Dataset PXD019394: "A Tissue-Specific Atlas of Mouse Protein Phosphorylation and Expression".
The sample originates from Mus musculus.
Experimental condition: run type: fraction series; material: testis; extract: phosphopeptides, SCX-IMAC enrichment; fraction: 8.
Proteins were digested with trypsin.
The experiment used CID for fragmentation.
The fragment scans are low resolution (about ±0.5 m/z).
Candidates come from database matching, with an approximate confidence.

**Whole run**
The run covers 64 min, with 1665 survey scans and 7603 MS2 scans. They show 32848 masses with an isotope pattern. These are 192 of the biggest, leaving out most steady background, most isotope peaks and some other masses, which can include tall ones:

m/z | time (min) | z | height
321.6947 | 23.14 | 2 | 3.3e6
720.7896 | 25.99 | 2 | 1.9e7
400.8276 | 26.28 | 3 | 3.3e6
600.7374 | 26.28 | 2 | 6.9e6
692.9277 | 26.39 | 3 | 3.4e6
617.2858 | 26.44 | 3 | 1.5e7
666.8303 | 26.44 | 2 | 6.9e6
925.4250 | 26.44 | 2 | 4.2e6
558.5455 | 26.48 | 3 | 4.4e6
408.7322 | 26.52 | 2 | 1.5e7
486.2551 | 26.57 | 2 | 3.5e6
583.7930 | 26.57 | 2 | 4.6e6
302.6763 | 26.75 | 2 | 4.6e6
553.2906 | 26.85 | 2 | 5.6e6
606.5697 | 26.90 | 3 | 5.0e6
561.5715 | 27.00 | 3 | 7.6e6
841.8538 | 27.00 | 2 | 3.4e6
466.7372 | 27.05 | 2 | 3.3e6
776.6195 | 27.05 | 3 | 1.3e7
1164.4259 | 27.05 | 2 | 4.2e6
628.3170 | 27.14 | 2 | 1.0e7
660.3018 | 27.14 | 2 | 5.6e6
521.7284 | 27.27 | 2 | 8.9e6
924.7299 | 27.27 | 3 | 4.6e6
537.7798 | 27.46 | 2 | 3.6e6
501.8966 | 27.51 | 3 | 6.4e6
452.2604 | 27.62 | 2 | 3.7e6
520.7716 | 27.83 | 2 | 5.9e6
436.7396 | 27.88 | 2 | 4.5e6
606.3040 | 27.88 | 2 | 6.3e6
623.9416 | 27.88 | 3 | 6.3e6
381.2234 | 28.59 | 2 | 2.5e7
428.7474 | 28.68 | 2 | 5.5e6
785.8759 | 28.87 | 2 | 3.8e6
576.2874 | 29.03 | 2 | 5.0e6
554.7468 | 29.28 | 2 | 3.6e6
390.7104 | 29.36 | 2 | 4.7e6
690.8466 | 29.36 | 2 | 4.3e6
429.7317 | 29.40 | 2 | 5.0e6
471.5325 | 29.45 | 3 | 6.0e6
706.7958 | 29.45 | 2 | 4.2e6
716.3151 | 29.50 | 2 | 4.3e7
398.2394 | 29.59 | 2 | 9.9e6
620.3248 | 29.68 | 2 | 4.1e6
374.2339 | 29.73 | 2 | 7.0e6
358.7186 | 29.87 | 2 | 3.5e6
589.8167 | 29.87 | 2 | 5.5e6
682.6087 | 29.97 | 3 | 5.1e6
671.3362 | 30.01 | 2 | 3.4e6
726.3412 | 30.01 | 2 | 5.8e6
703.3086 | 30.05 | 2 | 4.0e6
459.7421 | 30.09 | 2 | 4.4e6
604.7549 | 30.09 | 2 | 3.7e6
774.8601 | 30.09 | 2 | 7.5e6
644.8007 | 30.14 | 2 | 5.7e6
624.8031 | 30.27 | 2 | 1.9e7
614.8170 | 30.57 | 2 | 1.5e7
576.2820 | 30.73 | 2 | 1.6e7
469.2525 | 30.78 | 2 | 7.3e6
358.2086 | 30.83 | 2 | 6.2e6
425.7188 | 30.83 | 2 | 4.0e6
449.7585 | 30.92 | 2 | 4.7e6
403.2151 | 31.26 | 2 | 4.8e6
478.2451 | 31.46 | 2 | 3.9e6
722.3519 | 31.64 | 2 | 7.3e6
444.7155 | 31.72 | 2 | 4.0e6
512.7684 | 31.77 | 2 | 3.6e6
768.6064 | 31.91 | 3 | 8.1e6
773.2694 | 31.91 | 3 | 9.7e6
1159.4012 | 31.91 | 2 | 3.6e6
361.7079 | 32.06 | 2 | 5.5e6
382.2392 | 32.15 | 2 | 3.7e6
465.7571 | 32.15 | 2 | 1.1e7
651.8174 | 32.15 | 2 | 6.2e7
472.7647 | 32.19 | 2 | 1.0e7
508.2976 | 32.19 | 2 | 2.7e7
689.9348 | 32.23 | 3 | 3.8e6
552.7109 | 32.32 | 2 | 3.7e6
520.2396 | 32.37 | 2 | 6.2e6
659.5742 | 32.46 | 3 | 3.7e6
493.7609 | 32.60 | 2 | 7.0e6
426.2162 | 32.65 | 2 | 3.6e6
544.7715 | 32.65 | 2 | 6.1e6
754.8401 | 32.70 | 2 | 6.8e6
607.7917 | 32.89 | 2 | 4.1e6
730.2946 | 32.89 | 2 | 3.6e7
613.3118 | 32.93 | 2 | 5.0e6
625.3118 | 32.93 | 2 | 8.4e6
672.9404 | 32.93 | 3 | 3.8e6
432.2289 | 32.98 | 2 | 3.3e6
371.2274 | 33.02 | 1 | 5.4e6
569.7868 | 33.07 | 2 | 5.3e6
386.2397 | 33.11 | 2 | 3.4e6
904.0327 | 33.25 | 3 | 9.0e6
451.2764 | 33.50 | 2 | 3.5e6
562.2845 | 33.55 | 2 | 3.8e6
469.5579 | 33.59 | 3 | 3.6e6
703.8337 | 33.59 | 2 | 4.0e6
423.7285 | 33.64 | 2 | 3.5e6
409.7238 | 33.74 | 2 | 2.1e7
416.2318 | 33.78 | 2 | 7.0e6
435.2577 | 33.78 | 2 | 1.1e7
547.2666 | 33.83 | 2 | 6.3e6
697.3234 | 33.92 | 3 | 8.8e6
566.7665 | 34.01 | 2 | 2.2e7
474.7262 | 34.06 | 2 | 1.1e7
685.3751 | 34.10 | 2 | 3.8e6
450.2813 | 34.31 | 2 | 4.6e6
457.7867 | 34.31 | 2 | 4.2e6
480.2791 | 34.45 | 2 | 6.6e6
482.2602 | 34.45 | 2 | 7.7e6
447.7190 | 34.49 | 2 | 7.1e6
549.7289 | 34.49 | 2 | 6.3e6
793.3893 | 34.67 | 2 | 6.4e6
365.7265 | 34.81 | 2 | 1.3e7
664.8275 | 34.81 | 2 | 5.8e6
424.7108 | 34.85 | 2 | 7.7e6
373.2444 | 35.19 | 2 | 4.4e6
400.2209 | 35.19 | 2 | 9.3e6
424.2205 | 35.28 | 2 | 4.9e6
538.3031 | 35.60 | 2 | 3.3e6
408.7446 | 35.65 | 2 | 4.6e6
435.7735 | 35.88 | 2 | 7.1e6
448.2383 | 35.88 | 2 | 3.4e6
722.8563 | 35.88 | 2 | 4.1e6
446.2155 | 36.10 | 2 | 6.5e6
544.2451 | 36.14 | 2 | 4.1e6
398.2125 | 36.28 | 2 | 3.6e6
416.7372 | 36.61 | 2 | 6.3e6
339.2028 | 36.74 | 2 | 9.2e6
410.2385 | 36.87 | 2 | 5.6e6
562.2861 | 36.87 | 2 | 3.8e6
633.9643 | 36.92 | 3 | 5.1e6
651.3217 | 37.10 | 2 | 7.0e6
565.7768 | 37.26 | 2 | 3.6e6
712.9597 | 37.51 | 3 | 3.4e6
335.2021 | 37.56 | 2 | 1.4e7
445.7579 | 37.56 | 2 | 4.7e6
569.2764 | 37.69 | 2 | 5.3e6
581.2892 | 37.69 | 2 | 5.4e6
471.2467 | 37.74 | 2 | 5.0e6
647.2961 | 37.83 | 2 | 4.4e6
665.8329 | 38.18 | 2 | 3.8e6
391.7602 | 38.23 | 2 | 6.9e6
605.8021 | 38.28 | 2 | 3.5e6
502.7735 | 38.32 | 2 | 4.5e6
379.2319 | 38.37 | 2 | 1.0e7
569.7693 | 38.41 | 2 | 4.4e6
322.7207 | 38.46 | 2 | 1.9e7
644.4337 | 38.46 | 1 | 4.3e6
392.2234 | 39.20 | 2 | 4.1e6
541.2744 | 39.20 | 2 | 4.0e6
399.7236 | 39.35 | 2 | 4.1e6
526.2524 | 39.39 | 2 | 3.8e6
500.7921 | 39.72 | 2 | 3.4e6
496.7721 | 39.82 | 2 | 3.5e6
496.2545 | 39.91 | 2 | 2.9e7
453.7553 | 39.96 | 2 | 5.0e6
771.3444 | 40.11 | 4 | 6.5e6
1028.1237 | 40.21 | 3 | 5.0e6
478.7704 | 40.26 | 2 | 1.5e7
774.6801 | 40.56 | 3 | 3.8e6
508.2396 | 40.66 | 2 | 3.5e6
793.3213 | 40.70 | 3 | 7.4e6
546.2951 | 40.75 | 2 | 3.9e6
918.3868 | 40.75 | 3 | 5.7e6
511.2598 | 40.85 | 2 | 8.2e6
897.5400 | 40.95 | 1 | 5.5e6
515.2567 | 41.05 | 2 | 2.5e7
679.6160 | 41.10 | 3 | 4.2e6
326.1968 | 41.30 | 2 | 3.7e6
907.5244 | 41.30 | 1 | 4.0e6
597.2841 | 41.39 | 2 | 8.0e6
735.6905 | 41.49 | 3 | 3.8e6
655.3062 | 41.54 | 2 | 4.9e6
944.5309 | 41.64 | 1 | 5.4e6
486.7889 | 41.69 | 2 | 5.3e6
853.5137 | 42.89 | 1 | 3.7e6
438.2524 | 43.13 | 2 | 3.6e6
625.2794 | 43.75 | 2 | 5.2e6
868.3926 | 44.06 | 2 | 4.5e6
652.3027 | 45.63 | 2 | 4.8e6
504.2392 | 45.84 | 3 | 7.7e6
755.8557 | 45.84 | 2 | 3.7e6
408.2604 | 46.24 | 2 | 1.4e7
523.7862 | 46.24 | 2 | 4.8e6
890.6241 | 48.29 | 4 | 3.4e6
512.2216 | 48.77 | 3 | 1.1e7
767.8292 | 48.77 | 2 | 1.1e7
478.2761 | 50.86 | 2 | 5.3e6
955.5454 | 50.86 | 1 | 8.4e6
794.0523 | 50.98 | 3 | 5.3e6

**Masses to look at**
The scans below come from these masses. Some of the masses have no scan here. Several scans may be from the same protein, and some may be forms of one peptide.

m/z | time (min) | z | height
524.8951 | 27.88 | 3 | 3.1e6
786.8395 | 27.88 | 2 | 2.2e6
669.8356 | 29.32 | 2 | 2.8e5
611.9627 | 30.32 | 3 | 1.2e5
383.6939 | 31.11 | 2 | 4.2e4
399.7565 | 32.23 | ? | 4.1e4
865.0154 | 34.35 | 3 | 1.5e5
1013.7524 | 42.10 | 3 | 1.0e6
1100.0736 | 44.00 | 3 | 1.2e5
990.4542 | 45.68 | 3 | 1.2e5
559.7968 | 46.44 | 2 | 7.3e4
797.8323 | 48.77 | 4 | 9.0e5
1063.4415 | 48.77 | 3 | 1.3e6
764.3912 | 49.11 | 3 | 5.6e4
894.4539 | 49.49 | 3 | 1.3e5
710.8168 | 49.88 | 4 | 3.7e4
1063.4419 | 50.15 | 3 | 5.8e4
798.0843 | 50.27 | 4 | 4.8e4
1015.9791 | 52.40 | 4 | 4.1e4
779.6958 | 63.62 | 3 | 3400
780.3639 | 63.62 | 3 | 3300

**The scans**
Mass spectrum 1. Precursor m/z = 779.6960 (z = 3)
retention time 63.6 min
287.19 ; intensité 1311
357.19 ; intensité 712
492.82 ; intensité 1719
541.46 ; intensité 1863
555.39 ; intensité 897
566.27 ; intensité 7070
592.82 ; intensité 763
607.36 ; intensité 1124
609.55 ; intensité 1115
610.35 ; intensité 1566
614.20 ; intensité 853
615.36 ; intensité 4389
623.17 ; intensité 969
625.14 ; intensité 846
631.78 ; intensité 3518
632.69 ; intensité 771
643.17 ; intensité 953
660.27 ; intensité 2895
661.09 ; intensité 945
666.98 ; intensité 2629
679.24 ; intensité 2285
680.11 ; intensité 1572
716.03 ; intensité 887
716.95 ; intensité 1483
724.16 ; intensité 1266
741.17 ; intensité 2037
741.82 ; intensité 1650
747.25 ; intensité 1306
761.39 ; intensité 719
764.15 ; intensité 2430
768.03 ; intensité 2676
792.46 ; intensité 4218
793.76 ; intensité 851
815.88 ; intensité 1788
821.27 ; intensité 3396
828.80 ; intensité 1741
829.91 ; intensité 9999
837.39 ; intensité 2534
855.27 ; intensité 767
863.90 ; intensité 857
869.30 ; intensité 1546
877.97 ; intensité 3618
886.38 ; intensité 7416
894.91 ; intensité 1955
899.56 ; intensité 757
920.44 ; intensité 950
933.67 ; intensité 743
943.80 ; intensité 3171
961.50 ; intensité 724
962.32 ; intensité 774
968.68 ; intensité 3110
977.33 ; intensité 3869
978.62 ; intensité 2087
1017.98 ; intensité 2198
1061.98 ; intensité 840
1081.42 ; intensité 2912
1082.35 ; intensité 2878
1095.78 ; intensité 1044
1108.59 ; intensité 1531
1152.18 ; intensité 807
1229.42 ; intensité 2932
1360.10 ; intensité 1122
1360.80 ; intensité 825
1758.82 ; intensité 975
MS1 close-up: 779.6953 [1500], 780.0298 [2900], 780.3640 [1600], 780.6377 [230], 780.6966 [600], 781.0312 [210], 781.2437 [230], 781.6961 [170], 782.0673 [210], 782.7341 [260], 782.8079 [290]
Fragment matches: 566.27 y4, 679.24 y5, 792.46 y6, 920.44 y7, 977.33 y8, 1108.59 y9, 815.88 y13++, 610.35 b5, 821.27 b7, 541.46 b9++, 1229.42 b10, 615.36 b10++, 829.91 b14++, 886.38 b15++, 943.80 b16++, 855.27 y14-H2O++, 492.82 b9-H3PO4++, 631.78 b11-H3PO4++, 660.27 b12-H3PO4++, 724.16 b13-H3PO4++, 764.15 b13-H2O++, 837.39 b15-H3PO4++, 894.91 b16-H3PO4++, 968.68 b17-H3PO4++, 747.25 prec-H3PO4+++
Plausible peptides:
1) KSNIS(ph)PNFNFMGQLLDFER, probability 70%
2) KS(ph)NISPNFNFMGQLLDFER, probability 30%
The site of the modification is ambiguous.

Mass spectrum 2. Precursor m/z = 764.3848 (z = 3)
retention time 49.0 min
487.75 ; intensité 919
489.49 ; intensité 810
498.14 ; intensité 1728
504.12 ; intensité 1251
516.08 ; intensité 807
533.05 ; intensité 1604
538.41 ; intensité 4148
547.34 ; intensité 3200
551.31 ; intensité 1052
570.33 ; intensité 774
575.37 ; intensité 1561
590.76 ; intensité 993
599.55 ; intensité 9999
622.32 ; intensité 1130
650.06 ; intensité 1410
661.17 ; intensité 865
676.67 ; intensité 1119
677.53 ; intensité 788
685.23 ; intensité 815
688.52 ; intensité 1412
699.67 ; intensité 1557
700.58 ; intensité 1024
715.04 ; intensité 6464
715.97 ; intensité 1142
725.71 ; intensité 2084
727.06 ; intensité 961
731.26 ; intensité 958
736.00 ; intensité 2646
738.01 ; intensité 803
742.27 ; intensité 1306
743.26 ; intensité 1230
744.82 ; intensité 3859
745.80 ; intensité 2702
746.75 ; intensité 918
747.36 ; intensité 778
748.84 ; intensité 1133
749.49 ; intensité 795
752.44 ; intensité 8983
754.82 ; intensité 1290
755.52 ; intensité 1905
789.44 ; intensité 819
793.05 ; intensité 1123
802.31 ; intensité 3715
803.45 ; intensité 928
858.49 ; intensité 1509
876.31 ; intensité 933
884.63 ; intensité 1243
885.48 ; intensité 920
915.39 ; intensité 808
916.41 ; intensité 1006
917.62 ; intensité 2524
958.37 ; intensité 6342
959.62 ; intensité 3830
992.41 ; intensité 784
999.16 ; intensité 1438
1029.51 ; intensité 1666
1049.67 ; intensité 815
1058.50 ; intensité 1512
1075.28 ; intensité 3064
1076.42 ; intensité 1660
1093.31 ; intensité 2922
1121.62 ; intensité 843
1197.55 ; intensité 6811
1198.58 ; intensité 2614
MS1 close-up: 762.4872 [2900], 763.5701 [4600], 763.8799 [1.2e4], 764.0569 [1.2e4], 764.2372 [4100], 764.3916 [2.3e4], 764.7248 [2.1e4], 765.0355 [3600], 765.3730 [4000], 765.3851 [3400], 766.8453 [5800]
Fragment matches: 504.12 y4, 575.37 y5, 802.31 y7, 915.39 y8, 1029.51 y9, 1197.55 y11, 599.55 y11++, 650.06 y12++, 685.23 y13++, 742.27 y14++, 992.41 b9, 547.34 b10++, 688.52 b13++, 744.82 b14++, 858.49 b16++, 1058.50 b20++, 498.14 b10-H3PO4++, 538.41 b10-H2O++, 622.32 b12-H2O++, 731.26 prec-H3PO4+++, 803.45 y7 isotope, 1198.58 y11 isotope
Plausible peptides:
1) TRT(ph)PASINATPANINLADLTR as its M+1 isotope, probability 55%
2) TRTPAS(ph)INATPANINLADLTR as its M+1 isotope, probability 15%
3) T(ph)RTPASINATPANINLADLTR as its M+1 isotope, probability 10%
4) TRTPAS(ph)INATPANIN(deam)LADLTR, probability 5%

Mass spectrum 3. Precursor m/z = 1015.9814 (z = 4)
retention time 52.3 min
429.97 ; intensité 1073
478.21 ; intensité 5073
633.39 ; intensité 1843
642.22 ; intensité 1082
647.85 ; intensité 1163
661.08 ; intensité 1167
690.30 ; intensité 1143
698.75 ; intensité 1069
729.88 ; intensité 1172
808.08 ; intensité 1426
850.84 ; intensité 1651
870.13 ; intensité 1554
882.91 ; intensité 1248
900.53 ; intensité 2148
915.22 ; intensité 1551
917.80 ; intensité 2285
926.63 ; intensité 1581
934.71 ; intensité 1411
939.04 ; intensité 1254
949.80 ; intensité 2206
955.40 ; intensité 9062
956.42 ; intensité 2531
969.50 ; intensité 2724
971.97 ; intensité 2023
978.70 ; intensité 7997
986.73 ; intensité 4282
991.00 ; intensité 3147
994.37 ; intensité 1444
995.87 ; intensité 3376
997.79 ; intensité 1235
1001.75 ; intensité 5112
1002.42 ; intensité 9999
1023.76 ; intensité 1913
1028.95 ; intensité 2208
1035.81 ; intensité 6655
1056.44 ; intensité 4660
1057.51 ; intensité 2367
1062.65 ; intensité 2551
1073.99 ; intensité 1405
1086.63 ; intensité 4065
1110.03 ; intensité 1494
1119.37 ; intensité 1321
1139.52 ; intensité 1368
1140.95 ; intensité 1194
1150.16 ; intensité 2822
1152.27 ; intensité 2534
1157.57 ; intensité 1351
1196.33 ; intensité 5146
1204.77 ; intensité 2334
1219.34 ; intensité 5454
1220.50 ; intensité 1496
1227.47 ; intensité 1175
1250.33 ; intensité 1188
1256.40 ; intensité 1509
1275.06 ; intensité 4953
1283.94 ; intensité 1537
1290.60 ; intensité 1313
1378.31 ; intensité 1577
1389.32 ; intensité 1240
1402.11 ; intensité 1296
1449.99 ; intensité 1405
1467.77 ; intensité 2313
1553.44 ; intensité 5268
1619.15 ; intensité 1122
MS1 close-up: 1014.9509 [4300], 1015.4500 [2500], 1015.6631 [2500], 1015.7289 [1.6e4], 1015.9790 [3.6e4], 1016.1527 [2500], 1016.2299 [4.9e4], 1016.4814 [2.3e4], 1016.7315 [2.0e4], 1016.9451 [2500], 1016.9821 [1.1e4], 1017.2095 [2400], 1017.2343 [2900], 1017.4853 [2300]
Fragment matches: 955.40 y9, 478.21 y9++, 1056.44 y10, 1204.77 y23++, 986.73 b18++, 1389.32 b25++, 926.63 b25+++, 978.70 b27+++, 1553.44 b29++, 994.37 b9-NH3, 698.75 b13-H3PO4++, 642.22 b12-H3PO4++ or y13++, 1002.42 b28+++ or b19-H3PO4++, 1035.81 b29+++ or b30-H3PO4+++, 1283.94 y25++ or y13, 991.00 prec-H3PO4++++, 956.42 y9 isotope, 1057.51 y10 isotope
Plausible peptides:
1) AVTSAEERS(ph)PSWISASMTEPLEHAEGVATPPVGEVTEK as its M+1 isotope, probability 35%
2) AVTSAEERSPSWISASMTEPLEHAEGVAT(ph)PPVGEVTEK as its M+1 isotope, probability 10%
3) AVTSAEERSPS(ph)WISASMTEPLEHAEGVATPPVGEVTEK as its M+1 isotope, probability 10%
4) AVTS(ph)AEERSPSWISASMTEPLEHAEGVATPPVGEVTEK as its M+1 isotope, probability 10%
The site of the modification is ambiguous.

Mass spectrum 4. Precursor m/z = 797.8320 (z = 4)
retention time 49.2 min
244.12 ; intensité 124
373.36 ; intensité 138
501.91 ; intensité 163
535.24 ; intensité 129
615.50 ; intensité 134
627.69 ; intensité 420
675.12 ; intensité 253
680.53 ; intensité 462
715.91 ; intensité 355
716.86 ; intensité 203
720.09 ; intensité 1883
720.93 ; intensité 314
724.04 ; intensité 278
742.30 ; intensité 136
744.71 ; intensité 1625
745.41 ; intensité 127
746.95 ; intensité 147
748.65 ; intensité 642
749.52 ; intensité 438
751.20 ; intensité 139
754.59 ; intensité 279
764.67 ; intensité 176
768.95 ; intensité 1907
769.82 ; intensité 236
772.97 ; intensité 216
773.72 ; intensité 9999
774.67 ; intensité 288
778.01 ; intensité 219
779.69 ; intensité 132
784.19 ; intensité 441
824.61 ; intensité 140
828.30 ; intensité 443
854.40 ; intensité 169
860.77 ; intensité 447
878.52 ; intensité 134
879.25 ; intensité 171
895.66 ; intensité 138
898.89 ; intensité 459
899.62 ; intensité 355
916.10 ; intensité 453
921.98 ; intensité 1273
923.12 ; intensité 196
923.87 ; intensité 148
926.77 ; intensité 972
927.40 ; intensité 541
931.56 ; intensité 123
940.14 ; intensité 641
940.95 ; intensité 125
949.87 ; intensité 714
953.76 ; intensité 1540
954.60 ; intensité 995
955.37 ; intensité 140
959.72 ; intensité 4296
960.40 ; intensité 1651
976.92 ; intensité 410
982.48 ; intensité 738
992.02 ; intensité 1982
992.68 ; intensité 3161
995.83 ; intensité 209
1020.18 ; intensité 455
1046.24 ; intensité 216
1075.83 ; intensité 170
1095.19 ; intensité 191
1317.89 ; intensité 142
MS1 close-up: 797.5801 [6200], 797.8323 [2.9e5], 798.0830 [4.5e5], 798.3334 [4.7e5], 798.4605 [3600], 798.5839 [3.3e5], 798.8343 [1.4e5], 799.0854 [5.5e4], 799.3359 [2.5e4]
Fragment matches: 940.14 y16++, 1020.18 y17++, 680.53 y17+++, 898.89 y22+++, 992.02 y24+++, 921.98 y23-H3PO4+++, 959.72 y24-H3PO4+++, 772.97 b13-H3PO4++, 1046.24 b18-H3PO4++, 949.87 b24-H3PO4+++, 773.72 prec-H3PO4++++
Plausible peptides:
1) TLLS(ph)DTET(ph)EC(cam)GC(cam)DDSKTDISWLKEPK, probability 20%
2) T(ph)LLSDTET(ph)EC(cam)GC(cam)DDSKTDISWLKEPK, probability 15%
3) T(ph)LLS(ph)DTETEC(cam)GC(cam)DDSKTDISWLKEPK, probability 10%
4) TLLS(ph)DTETEC(cam)GC(cam)DDSKTDIS(ph)WLKEPK, probability 5%
The site of the modification is ambiguous.

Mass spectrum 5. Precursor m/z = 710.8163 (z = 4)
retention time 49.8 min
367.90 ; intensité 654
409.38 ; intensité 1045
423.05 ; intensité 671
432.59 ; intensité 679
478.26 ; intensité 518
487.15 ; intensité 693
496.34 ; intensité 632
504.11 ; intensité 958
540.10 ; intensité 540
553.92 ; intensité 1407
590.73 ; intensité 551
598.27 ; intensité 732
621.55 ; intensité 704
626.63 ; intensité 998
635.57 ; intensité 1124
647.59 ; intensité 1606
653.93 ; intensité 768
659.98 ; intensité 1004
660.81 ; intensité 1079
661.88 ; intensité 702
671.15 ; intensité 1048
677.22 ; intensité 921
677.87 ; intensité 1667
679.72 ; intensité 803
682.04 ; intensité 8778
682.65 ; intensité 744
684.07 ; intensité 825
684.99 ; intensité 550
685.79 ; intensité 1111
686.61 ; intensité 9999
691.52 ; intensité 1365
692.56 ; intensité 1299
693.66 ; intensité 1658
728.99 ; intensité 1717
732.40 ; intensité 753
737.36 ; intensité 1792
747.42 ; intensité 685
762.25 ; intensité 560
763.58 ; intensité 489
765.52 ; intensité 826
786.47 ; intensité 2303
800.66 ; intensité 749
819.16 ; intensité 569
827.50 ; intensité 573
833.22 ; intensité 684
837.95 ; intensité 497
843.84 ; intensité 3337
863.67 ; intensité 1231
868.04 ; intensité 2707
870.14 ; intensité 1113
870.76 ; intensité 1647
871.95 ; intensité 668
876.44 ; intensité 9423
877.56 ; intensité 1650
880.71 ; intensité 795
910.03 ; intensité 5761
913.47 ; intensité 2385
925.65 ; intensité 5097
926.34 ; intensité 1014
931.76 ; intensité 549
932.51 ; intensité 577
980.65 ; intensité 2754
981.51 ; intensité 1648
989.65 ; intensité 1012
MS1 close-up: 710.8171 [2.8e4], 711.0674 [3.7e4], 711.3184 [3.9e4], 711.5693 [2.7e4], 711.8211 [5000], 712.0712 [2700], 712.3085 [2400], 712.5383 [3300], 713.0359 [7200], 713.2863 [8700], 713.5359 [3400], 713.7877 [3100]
Fragment matches: 504.11 y4, 671.15 y5, 647.59 y10++, 728.99 y11++, 786.47 y12++, 868.04 y13++, 925.65 y14++, 989.65 y15++, 910.03 y21+++, 762.25 b6, 496.34 b8++, 553.92 b9++, 635.57 b10++, 819.16 y13-H3PO4++, 765.52 b12-H2O++, 876.44 y20+++ or y14-H3PO4++, 686.61 prec-H3PO4++++
Plausible peptides:
1) ITERDFTQDYDYITKS(ph)LS(ph)PYPK, probability 70%
2) ITERDFTQDYDYIT(ph)KSLS(ph)PYPK, probability 15%
The site of the modification is ambiguous.

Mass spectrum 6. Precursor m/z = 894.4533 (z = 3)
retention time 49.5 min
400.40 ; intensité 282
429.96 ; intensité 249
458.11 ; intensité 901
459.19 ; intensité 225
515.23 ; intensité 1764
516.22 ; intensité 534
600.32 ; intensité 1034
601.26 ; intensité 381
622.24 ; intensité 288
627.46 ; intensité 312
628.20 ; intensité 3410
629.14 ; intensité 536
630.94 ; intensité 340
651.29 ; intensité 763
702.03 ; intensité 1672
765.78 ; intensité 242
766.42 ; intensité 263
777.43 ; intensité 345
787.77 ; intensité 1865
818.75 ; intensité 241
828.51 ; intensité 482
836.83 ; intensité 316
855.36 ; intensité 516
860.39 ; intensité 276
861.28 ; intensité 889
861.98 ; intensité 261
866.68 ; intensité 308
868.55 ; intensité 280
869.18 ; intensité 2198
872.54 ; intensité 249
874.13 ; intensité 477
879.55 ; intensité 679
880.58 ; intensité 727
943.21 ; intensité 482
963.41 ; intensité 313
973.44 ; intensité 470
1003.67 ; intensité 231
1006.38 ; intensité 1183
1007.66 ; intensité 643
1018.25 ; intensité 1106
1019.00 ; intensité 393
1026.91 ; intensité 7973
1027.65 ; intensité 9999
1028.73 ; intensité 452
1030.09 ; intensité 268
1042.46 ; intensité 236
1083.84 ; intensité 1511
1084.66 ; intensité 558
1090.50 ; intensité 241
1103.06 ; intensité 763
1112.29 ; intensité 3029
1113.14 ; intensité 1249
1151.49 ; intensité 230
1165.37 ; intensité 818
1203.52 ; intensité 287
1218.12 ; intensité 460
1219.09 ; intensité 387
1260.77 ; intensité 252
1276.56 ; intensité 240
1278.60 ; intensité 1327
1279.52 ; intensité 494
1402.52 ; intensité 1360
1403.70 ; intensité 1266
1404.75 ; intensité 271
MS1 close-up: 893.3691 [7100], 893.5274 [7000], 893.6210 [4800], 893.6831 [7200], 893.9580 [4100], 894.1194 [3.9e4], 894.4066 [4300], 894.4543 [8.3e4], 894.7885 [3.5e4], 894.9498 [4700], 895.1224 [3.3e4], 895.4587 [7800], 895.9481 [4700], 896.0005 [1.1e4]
Fragment matches: 1006.38 y8, 1402.52 y12, 702.03 y12++, 1026.91 y20++, 1083.84 y21++, 1112.29 y22++, 787.77 y23+++, 1151.49 b11, 1018.25 y20-H2O++, 1403.70 y12 isotope
Plausible peptides:
1) (carb)-MFHGIPATPGVGAPGNKPELYEEVK, probability 35%

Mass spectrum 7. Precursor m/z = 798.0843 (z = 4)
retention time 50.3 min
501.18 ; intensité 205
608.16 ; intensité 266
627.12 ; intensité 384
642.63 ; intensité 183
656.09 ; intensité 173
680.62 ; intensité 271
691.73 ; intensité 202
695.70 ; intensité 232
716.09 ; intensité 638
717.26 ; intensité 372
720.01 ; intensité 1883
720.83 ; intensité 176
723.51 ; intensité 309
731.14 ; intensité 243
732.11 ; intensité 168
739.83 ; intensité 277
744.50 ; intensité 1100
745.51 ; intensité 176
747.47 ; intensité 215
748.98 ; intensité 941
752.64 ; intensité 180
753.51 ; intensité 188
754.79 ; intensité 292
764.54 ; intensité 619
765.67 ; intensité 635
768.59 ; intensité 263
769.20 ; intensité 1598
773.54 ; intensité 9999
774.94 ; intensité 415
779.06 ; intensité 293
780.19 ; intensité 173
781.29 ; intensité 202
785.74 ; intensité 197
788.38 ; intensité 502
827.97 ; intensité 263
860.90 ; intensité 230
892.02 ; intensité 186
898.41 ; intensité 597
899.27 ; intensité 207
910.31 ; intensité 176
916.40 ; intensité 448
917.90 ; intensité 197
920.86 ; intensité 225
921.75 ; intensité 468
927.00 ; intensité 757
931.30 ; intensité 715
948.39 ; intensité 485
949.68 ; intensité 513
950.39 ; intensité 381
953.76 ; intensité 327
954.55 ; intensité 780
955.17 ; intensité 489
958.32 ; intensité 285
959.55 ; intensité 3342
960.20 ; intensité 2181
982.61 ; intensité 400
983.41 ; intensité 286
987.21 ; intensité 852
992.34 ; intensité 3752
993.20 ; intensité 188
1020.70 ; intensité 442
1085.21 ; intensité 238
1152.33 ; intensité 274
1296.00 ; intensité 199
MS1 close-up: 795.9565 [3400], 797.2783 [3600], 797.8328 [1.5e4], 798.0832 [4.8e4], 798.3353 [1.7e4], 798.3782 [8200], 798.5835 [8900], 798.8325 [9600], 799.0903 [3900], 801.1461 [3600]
Fragment matches: no assignments
Plausible peptides: none found

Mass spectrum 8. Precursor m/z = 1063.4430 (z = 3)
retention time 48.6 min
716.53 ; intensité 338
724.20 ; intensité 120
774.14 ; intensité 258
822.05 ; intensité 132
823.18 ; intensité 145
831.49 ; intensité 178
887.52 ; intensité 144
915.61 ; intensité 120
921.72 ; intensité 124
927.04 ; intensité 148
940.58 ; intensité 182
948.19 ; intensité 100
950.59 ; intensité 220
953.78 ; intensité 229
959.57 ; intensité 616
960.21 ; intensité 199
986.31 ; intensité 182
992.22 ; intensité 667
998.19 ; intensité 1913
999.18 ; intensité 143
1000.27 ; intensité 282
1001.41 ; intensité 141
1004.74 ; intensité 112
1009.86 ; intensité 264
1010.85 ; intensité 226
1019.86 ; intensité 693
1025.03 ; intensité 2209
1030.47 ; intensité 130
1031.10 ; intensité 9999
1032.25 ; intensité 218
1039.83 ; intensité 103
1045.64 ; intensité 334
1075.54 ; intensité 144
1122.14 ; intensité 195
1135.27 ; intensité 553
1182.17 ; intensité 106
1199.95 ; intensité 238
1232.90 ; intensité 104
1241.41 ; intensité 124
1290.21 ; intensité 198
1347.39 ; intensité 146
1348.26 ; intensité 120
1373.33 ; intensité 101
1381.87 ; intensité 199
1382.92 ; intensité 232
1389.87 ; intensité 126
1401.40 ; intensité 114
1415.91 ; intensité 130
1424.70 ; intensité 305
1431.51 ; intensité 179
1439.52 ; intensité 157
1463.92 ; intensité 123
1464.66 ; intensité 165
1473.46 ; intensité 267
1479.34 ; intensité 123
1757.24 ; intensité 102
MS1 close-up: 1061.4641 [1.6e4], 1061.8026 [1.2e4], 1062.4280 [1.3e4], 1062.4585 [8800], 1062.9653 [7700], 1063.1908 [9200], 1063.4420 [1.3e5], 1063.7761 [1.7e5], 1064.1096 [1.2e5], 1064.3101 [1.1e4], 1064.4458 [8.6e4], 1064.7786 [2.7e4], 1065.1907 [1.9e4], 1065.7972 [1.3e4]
Fragment matches: 716.53 y12++, 774.14 y13++, 1019.86 y17++, 1135.27 y19++, 1199.95 y20++, 992.22 y24+++, 1473.46 b24++, 959.57 y24-H3PO4+++, 1031.10 prec-H3PO4+++
Plausible peptides:
1) TLLS(ph)DT(ph)ETEC(cam)GC(cam)DDSKTDISWLKEPK, probability 40%
2) T(ph)LLSDT(ph)ETEC(cam)GC(cam)DDSKTDISWLKEPK, probability 15%
3) T(ph)LLS(ph)DTETEC(cam)GC(cam)DDSKTDISWLKEPK, probability 10%
4) TLLS(ph)DTET(ph)EC(cam)GC(cam)DDSKTDISWLKEPK, probability 5%
The site of the modification is ambiguous.

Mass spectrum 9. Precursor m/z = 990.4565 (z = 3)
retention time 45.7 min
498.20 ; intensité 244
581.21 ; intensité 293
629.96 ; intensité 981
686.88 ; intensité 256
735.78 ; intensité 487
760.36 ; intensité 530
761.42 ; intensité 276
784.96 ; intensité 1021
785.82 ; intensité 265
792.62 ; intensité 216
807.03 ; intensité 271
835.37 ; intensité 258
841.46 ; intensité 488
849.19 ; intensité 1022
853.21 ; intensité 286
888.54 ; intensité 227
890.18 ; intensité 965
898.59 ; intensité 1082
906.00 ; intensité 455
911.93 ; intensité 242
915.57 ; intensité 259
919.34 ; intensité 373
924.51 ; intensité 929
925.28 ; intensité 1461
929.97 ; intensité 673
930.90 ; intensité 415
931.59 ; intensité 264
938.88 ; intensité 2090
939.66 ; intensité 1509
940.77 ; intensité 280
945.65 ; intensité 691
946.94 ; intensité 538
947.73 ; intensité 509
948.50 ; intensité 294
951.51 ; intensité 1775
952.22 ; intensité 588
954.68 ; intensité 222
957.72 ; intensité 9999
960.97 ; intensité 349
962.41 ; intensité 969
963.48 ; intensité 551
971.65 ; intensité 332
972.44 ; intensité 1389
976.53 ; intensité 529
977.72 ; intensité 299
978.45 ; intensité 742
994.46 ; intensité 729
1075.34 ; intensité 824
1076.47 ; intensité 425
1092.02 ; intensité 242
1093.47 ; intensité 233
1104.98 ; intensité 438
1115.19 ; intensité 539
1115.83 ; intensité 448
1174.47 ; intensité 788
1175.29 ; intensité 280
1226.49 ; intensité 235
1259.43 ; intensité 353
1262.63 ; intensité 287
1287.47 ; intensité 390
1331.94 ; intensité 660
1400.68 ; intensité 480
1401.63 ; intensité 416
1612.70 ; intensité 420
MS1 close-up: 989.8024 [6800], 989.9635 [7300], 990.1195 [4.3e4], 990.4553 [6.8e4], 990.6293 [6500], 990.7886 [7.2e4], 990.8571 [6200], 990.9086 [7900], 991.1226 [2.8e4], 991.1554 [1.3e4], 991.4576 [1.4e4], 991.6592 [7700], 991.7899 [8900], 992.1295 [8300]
Fragment matches: 760.36 y7, 962.41 y9, 1174.47 y11, 1400.68 y13, 1612.70 y15, 807.03 y15++, 784.96 b13++, 1104.98 b19++, 1226.49 b21++, 994.46 b9-H3PO4, 629.96 b11-H3PO4++, 735.78 b13-H3PO4++, 792.62 b14-H3PO4++, 849.19 b15-H3PO4++, 898.59 b16-H3PO4++, 890.18 y17-H3PO4++ or y16++, 1075.34 y10 or b9-NH3, 957.72 prec-H3PO4+++, 761.42 y7 isotope, 963.48 y9 isotope, 1175.29 y11 isotope, 1401.63 y13 isotope
Plausible peptides:
1) S(ph)EPDRGRLTPS(ph)PDIIVLSDNEASSPR as its M+1 isotope, probability 50%
2) SEPDRGRLT(ph)PS(ph)PDIIVLSDNEASSPR as its M+1 isotope, probability 40%
The site of the modification is ambiguous.

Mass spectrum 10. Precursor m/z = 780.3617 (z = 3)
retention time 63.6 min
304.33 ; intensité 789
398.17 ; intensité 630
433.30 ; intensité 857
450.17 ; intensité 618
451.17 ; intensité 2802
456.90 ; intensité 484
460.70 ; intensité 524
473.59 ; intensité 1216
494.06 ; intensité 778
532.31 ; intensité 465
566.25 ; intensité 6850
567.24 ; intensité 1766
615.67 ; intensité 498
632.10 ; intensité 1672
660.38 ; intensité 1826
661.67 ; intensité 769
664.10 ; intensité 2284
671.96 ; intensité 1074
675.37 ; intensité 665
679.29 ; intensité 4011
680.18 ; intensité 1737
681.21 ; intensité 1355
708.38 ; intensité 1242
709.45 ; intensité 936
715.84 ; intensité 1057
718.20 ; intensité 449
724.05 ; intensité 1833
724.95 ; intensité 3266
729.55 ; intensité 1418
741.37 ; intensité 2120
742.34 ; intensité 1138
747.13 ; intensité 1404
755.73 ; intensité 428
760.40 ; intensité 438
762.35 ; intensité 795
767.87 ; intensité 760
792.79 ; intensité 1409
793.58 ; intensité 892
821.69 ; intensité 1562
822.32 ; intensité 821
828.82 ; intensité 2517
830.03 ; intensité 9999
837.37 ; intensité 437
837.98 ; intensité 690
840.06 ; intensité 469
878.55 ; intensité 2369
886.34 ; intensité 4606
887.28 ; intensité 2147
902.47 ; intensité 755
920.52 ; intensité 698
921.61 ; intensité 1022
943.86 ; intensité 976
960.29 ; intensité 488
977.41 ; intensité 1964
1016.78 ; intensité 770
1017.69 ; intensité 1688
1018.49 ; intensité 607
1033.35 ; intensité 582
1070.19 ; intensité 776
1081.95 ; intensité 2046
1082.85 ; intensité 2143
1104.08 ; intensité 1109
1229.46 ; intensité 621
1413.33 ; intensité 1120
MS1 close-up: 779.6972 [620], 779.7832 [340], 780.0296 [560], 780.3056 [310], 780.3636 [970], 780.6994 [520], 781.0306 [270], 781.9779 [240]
Fragment matches: 304.33 y2, 451.17 y3, 566.25 y4, 679.29 y5, 920.52 y7, 460.70 y7++, 977.41 y8, 1229.46 b10, 830.03 b14++, 886.34 b15++, 943.86 b16++, 1017.69 b17++, 1081.95 b18++, 433.30 y3-H2O, 902.47 y7-H2O, 632.10 b11-H3PO4++, 671.96 b11-H2O++, 660.38 b12-H3PO4++, 837.37 b15-H3PO4++, 1033.35 b18-H3PO4++, 747.13 prec-H3PO4+++, 567.24 y4 isotope, 680.18 y5 isotope
Plausible peptides:
1) KSNIS(ph)PNFNFMGQLLDFER as its M+2 isotope, probability 85%
2) KS(ph)NISPNFNFMGQLLDFER as its M+2 isotope, probability 10%
The site of the modification is ambiguous.

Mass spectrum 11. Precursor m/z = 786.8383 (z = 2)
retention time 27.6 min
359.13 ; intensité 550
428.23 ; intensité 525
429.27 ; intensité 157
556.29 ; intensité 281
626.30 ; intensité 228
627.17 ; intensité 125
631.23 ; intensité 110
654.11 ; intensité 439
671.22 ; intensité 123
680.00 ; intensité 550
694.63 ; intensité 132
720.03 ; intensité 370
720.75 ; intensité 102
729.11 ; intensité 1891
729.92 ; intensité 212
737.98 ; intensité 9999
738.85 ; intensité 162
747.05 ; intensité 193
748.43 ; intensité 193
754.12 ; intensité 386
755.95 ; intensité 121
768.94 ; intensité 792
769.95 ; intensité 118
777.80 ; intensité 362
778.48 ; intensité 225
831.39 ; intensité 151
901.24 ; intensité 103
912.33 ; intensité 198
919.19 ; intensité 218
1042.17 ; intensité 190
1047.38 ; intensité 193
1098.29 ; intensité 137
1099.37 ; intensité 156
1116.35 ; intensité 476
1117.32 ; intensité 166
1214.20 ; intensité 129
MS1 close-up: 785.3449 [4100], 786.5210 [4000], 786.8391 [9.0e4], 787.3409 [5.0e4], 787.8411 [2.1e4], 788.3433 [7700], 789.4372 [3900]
Fragment matches: 359.13 y3, 654.11 y5, 729.11 y12++, 919.19 b8, 428.23 y4-H3PO4, 556.29 y5-H3PO4, 671.22 y6-H3PO4, 626.30 b6-H2O, 1116.35 b10-H3PO4, 737.98 prec-H3PO4++, 777.80 prec-H2O++, 429.27 y4-H3PO4 isotope, 1117.32 b10-H3PO4 isotope
Plausible peptides:
1) DVNTTIC(cam)DKS(ph)PSR, probability 98%

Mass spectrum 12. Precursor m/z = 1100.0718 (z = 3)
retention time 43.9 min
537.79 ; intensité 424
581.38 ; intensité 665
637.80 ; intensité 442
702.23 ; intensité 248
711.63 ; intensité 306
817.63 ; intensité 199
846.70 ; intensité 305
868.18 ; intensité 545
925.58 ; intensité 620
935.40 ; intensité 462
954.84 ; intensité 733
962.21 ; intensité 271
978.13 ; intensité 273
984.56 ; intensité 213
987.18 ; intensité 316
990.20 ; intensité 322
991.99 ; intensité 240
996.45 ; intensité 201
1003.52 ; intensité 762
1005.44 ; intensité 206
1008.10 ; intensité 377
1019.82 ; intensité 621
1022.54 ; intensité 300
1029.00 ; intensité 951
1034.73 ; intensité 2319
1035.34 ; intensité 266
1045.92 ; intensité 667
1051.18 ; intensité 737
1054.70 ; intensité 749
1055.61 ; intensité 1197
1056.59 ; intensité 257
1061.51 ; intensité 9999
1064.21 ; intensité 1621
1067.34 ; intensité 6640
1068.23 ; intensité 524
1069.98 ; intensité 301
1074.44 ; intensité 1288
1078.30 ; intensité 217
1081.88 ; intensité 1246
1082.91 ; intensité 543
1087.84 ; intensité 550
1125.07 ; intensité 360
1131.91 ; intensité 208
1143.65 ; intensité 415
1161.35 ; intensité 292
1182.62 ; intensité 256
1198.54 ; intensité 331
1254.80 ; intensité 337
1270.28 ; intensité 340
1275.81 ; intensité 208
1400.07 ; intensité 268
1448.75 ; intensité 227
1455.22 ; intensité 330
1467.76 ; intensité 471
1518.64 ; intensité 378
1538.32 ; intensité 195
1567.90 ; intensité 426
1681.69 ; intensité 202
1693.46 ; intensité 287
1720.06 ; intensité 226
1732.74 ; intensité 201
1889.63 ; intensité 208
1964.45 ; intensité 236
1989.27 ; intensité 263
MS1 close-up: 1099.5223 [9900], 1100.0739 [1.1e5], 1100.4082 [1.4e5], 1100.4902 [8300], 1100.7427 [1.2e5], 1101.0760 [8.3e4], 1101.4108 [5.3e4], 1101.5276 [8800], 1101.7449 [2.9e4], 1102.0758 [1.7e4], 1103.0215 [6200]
Fragment matches: 1074.44 y9, 537.79 y9++, 581.38 y10++, 637.80 y11++, 1518.64 y13, 1078.30 y18++, 935.40 y16-H3PO4++, 996.45 b9-H2O, 1064.21 b19-H3PO4++, 1067.34 prec-H3PO4+++
Plausible peptides:
1) ELSGSC(cam)DHQEGMS(ph)S(ph)DDELSPAEMTNFHK, probability 80%

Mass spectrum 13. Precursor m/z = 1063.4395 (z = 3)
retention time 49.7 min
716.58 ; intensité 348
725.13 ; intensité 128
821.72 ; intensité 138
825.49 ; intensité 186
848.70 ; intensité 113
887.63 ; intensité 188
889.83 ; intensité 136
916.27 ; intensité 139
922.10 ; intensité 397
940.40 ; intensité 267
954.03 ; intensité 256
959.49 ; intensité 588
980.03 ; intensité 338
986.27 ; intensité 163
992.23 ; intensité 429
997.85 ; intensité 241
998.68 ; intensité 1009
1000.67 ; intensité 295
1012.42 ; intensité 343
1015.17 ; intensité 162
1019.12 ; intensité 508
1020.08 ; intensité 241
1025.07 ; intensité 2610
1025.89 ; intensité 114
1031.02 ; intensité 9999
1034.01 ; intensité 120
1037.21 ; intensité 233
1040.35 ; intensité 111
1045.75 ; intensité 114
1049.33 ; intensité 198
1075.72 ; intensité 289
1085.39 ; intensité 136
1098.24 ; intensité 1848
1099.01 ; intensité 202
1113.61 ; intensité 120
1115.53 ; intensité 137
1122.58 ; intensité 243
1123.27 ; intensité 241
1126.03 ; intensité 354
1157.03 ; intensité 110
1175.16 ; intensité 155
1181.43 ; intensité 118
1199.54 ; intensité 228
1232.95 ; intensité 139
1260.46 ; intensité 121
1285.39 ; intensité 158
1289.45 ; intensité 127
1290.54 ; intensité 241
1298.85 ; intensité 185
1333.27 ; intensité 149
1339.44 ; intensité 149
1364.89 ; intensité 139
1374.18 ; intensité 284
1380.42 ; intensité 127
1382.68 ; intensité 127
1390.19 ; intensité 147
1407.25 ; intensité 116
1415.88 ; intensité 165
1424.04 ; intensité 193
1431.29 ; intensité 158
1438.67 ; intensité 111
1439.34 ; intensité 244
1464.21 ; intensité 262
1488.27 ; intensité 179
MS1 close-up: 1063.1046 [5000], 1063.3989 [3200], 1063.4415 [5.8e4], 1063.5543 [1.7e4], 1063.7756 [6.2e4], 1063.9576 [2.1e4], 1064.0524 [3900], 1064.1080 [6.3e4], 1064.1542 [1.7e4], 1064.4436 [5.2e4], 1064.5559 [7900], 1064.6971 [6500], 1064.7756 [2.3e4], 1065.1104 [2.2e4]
Fragment matches: 1000.67 y8, 980.03 y16++, 992.23 y24+++, 1199.54 y10-NH3, 1075.72 y18-H3PO4++, 1126.03 y19-H3PO4++, 1031.02 prec-H3PO4+++
Plausible peptides:
1) TLLS(ph)DTETEC(cam)GC(cam)DDS(ph)KTDISWLKEPK, probability 25%
2) TLLS(ph)DTET(ph)EC(cam)GC(cam)DDSKTDISWLKEPK, probability 20%
3) TLLS(ph)DTETEC(cam)GC(cam)DDSKT(ph)DISWLKEPK, probability 10%
4) TLLS(ph)DT(ph)ETEC(cam)GC(cam)DDSKTDISWLKEPK, probability 10%
The site of the modification is ambiguous.

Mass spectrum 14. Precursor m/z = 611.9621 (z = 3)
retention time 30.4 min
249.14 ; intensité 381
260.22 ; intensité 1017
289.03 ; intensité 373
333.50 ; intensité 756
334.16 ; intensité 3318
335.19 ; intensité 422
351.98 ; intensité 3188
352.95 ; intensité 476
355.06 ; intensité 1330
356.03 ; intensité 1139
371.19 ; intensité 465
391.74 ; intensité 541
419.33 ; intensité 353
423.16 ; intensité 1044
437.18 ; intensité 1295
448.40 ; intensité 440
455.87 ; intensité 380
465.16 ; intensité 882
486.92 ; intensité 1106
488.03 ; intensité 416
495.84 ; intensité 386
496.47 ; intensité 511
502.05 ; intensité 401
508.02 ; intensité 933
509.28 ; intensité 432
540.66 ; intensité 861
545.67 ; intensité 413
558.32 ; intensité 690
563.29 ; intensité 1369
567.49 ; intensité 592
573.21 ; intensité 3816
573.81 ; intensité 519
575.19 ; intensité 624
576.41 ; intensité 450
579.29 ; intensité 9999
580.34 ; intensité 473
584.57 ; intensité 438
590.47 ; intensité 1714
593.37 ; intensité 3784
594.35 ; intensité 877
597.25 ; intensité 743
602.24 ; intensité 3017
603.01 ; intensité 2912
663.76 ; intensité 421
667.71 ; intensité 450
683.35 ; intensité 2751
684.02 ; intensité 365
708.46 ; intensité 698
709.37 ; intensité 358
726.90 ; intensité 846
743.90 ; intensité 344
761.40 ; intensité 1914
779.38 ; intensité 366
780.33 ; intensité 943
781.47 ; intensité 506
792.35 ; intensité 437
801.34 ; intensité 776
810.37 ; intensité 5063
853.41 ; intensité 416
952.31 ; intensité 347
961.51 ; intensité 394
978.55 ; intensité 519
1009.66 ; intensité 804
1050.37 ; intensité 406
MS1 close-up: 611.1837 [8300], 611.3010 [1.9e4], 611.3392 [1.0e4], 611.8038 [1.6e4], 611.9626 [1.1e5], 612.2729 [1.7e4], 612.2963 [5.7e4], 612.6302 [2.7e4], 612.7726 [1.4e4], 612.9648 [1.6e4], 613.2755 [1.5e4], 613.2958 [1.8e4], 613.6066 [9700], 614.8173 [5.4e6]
Fragment matches: 779.38 y7, 1009.66 y9, 683.35 y13++, 726.90 y14++, 810.37 y15++, 540.66 y15+++, 334.16 b6++, 761.40 y7-H2O or y15-H3PO4++, 579.29 prec-H3PO4+++
Plausible peptides:
1) TLS(ph)SPTGTETNPPKAPR, probability 50%
2) TLSS(ph)PTGTETNPPKAPR, probability 35%
The site of the modification is ambiguous.

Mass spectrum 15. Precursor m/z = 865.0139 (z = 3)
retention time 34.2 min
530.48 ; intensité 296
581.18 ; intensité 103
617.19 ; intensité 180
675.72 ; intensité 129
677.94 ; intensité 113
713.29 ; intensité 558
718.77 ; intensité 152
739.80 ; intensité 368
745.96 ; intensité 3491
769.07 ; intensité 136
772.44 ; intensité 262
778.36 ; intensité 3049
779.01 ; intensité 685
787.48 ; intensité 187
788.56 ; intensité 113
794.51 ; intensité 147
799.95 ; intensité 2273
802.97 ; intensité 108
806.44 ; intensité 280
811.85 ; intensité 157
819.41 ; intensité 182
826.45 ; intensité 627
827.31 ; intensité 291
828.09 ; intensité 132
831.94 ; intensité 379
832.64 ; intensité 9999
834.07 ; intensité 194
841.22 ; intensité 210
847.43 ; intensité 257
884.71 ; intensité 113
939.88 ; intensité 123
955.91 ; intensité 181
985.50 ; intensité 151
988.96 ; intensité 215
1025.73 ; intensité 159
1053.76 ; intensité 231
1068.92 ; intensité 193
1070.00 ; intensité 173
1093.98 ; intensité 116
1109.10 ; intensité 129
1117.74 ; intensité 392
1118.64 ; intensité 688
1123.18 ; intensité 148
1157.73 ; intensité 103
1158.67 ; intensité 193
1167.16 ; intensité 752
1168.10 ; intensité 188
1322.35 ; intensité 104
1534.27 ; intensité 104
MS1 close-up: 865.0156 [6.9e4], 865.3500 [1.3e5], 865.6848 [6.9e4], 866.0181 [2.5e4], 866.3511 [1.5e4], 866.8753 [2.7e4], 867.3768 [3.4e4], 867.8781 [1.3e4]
Fragment matches: 530.48 y10++, 841.22 b7, 988.96 b17++, 778.36 y20+++ or b20+++, 832.64 prec-H3PO4+++
Plausible peptides:
1) LFPAC(cam)HDS(ph)DES(ph)DSGKAVEVQNK, probability 70%
2) LFPAC(cam)HDS(ph)DESDS(ph)GKAVEVQNK, probability 10%
3) LFPAC(cam)HDSDES(ph)DS(ph)GKAVEVQNK, probability 5%
The site of the modification is ambiguous.

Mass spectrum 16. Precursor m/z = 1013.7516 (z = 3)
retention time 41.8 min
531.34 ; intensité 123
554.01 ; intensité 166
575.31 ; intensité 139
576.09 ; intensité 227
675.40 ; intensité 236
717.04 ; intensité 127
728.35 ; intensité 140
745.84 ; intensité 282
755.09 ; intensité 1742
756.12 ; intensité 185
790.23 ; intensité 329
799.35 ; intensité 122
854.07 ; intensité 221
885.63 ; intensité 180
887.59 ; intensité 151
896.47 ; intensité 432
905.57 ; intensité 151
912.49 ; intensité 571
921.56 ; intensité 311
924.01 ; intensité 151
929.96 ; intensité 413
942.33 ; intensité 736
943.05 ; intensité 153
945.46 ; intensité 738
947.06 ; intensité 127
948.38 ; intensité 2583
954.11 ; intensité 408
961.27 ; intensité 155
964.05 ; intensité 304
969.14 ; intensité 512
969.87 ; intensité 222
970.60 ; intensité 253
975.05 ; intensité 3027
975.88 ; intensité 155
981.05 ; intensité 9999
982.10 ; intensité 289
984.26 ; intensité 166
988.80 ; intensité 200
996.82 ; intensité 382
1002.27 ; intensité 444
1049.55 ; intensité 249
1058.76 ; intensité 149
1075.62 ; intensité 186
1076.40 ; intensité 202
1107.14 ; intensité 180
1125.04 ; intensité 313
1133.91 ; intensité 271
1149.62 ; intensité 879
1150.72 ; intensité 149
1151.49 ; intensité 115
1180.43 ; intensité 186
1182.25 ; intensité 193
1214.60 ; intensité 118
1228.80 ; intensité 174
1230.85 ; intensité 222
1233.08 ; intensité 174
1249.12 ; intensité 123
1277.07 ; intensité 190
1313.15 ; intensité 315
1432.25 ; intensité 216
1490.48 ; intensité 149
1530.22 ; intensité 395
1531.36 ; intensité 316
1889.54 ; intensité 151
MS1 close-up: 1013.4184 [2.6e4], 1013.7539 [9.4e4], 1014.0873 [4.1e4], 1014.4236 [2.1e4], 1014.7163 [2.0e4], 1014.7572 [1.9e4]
Fragment matches: 675.40 y6, 790.23 y7, 1002.27 y9, 1149.62 y10, 755.09 y13++, 1530.22 b14, 1889.54 b17, 945.46 b17++, 1125.04 b20++, 745.84 y13-H2O++, 896.47 b17-H3PO4++, 1076.40 b20-H3PO4++, 1133.91 b21-H3PO4++, 981.05 prec-H3PO4+++, 1150.72 y10 isotope, 1531.36 b14 isotope
Plausible peptides:
1) MGQAGS(ph)TISNS(ph)HAQPFDFPDDSQNAKK as its M+1 isotope, probability 35%
2) MGQAGS(ph)TIS(ph)NSHAQPFDFPDDSQNAKK as its M+1 isotope, probability 20%
3) MGQAGST(ph)ISNS(ph)HAQPFDFPDDSQNAKK as its M+1 isotope, probability 10%
4) MGQAGSTIS(ph)NS(ph)HAQPFDFPDDSQNAKK as its M+1 isotope, probability 10%
The site of the modification is ambiguous.

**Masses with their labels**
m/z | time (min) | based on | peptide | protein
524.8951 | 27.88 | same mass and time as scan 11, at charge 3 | DVNTTIC(cam)DKS(ph)PSR | Sycp2
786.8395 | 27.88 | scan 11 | DVNTTIC(cam)DKS(ph)PSR | Sycp2
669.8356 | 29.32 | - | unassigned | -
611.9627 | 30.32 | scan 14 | TLS(ph)SPTGTETNPPKAPR (only a guess) | Cobll1, if the peptide is right
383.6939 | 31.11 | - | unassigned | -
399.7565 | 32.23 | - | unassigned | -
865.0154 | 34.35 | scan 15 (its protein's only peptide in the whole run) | LFPAC(cam)HDS(ph)DES(ph)DSGKAVEVQNK (site uncertain) | Dnmt3a (rests on one peptide)
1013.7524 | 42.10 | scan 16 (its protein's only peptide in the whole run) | MGQAGS(ph)TISNS(ph)HAQPFDFPDDSQNAKK as its M+1 isotope (only a guess) | Gja1, if the peptide is right (rests on one peptide)
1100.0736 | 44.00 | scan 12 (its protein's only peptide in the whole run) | ELSGSC(cam)DHQEGMS(ph)S(ph)DDELSPAEMTNFHK (uncertain) | Gcfc2, if the peptide is right (rests on one peptide)
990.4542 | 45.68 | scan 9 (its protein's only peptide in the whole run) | S(ph)EPDRGRLTPS(ph)PDIIVLSDNEASSPR as its M+1 isotope (site uncertain) | Gatad2b (rests on one peptide)
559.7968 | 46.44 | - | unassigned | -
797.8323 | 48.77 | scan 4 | TLLS(ph)DTET(ph)EC(cam)GC(cam)DDSKTDISWLKEPK (only a guess) | Sycp2, if the peptide is right
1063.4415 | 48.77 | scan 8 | TLLS(ph)DT(ph)ETEC(cam)GC(cam)DDSKTDISWLKEPK (only a guess) | Sycp2, if the peptide is right
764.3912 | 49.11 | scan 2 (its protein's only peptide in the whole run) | TRT(ph)PASINATPANINLADLTR as its M+1 isotope (modification uncertain) | Supt6h (rests on one peptide)
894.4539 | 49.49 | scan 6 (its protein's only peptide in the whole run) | (carb)-MFHGIPATPGVGAPGNKPELYEEVK (only a guess) | Vps28, if the peptide is right (rests on one peptide)
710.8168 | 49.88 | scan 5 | ITERDFTQDYDYITKS(ph)LS(ph)PYPK (site uncertain) | Sycp2
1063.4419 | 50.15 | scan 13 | TLLS(ph)DTETEC(cam)GC(cam)DDS(ph)KTDISWLKEPK (only a guess) | Sycp2, if the peptide is right
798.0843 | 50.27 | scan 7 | unassigned | -
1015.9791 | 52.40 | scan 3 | AVTSAEERS(ph)PSWISASMTEPLEHAEGVATPPVGEVTEK as its M+1 isotope (only a guess) | Akap12, if the peptide is right
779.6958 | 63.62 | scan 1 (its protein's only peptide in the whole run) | KSNIS(ph)PNFNFMGQLLDFER (site uncertain) | Dusp7 (or a close relative) (rests on one peptide)
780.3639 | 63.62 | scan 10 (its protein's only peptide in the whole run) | KSNIS(ph)PNFNFMGQLLDFER as its M+2 isotope (site uncertain) | Dusp7 (or a close relative) (rests on one peptide)

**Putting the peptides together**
- Scans 5 and 11: 2 peptides of Synaptonemal complex protein 2 (Sycp2, Q9CUU3). These scans cover residues 732-744 and 1100-1121 of its 1500 residues. Scans 4, 8 and 13 may belong here too.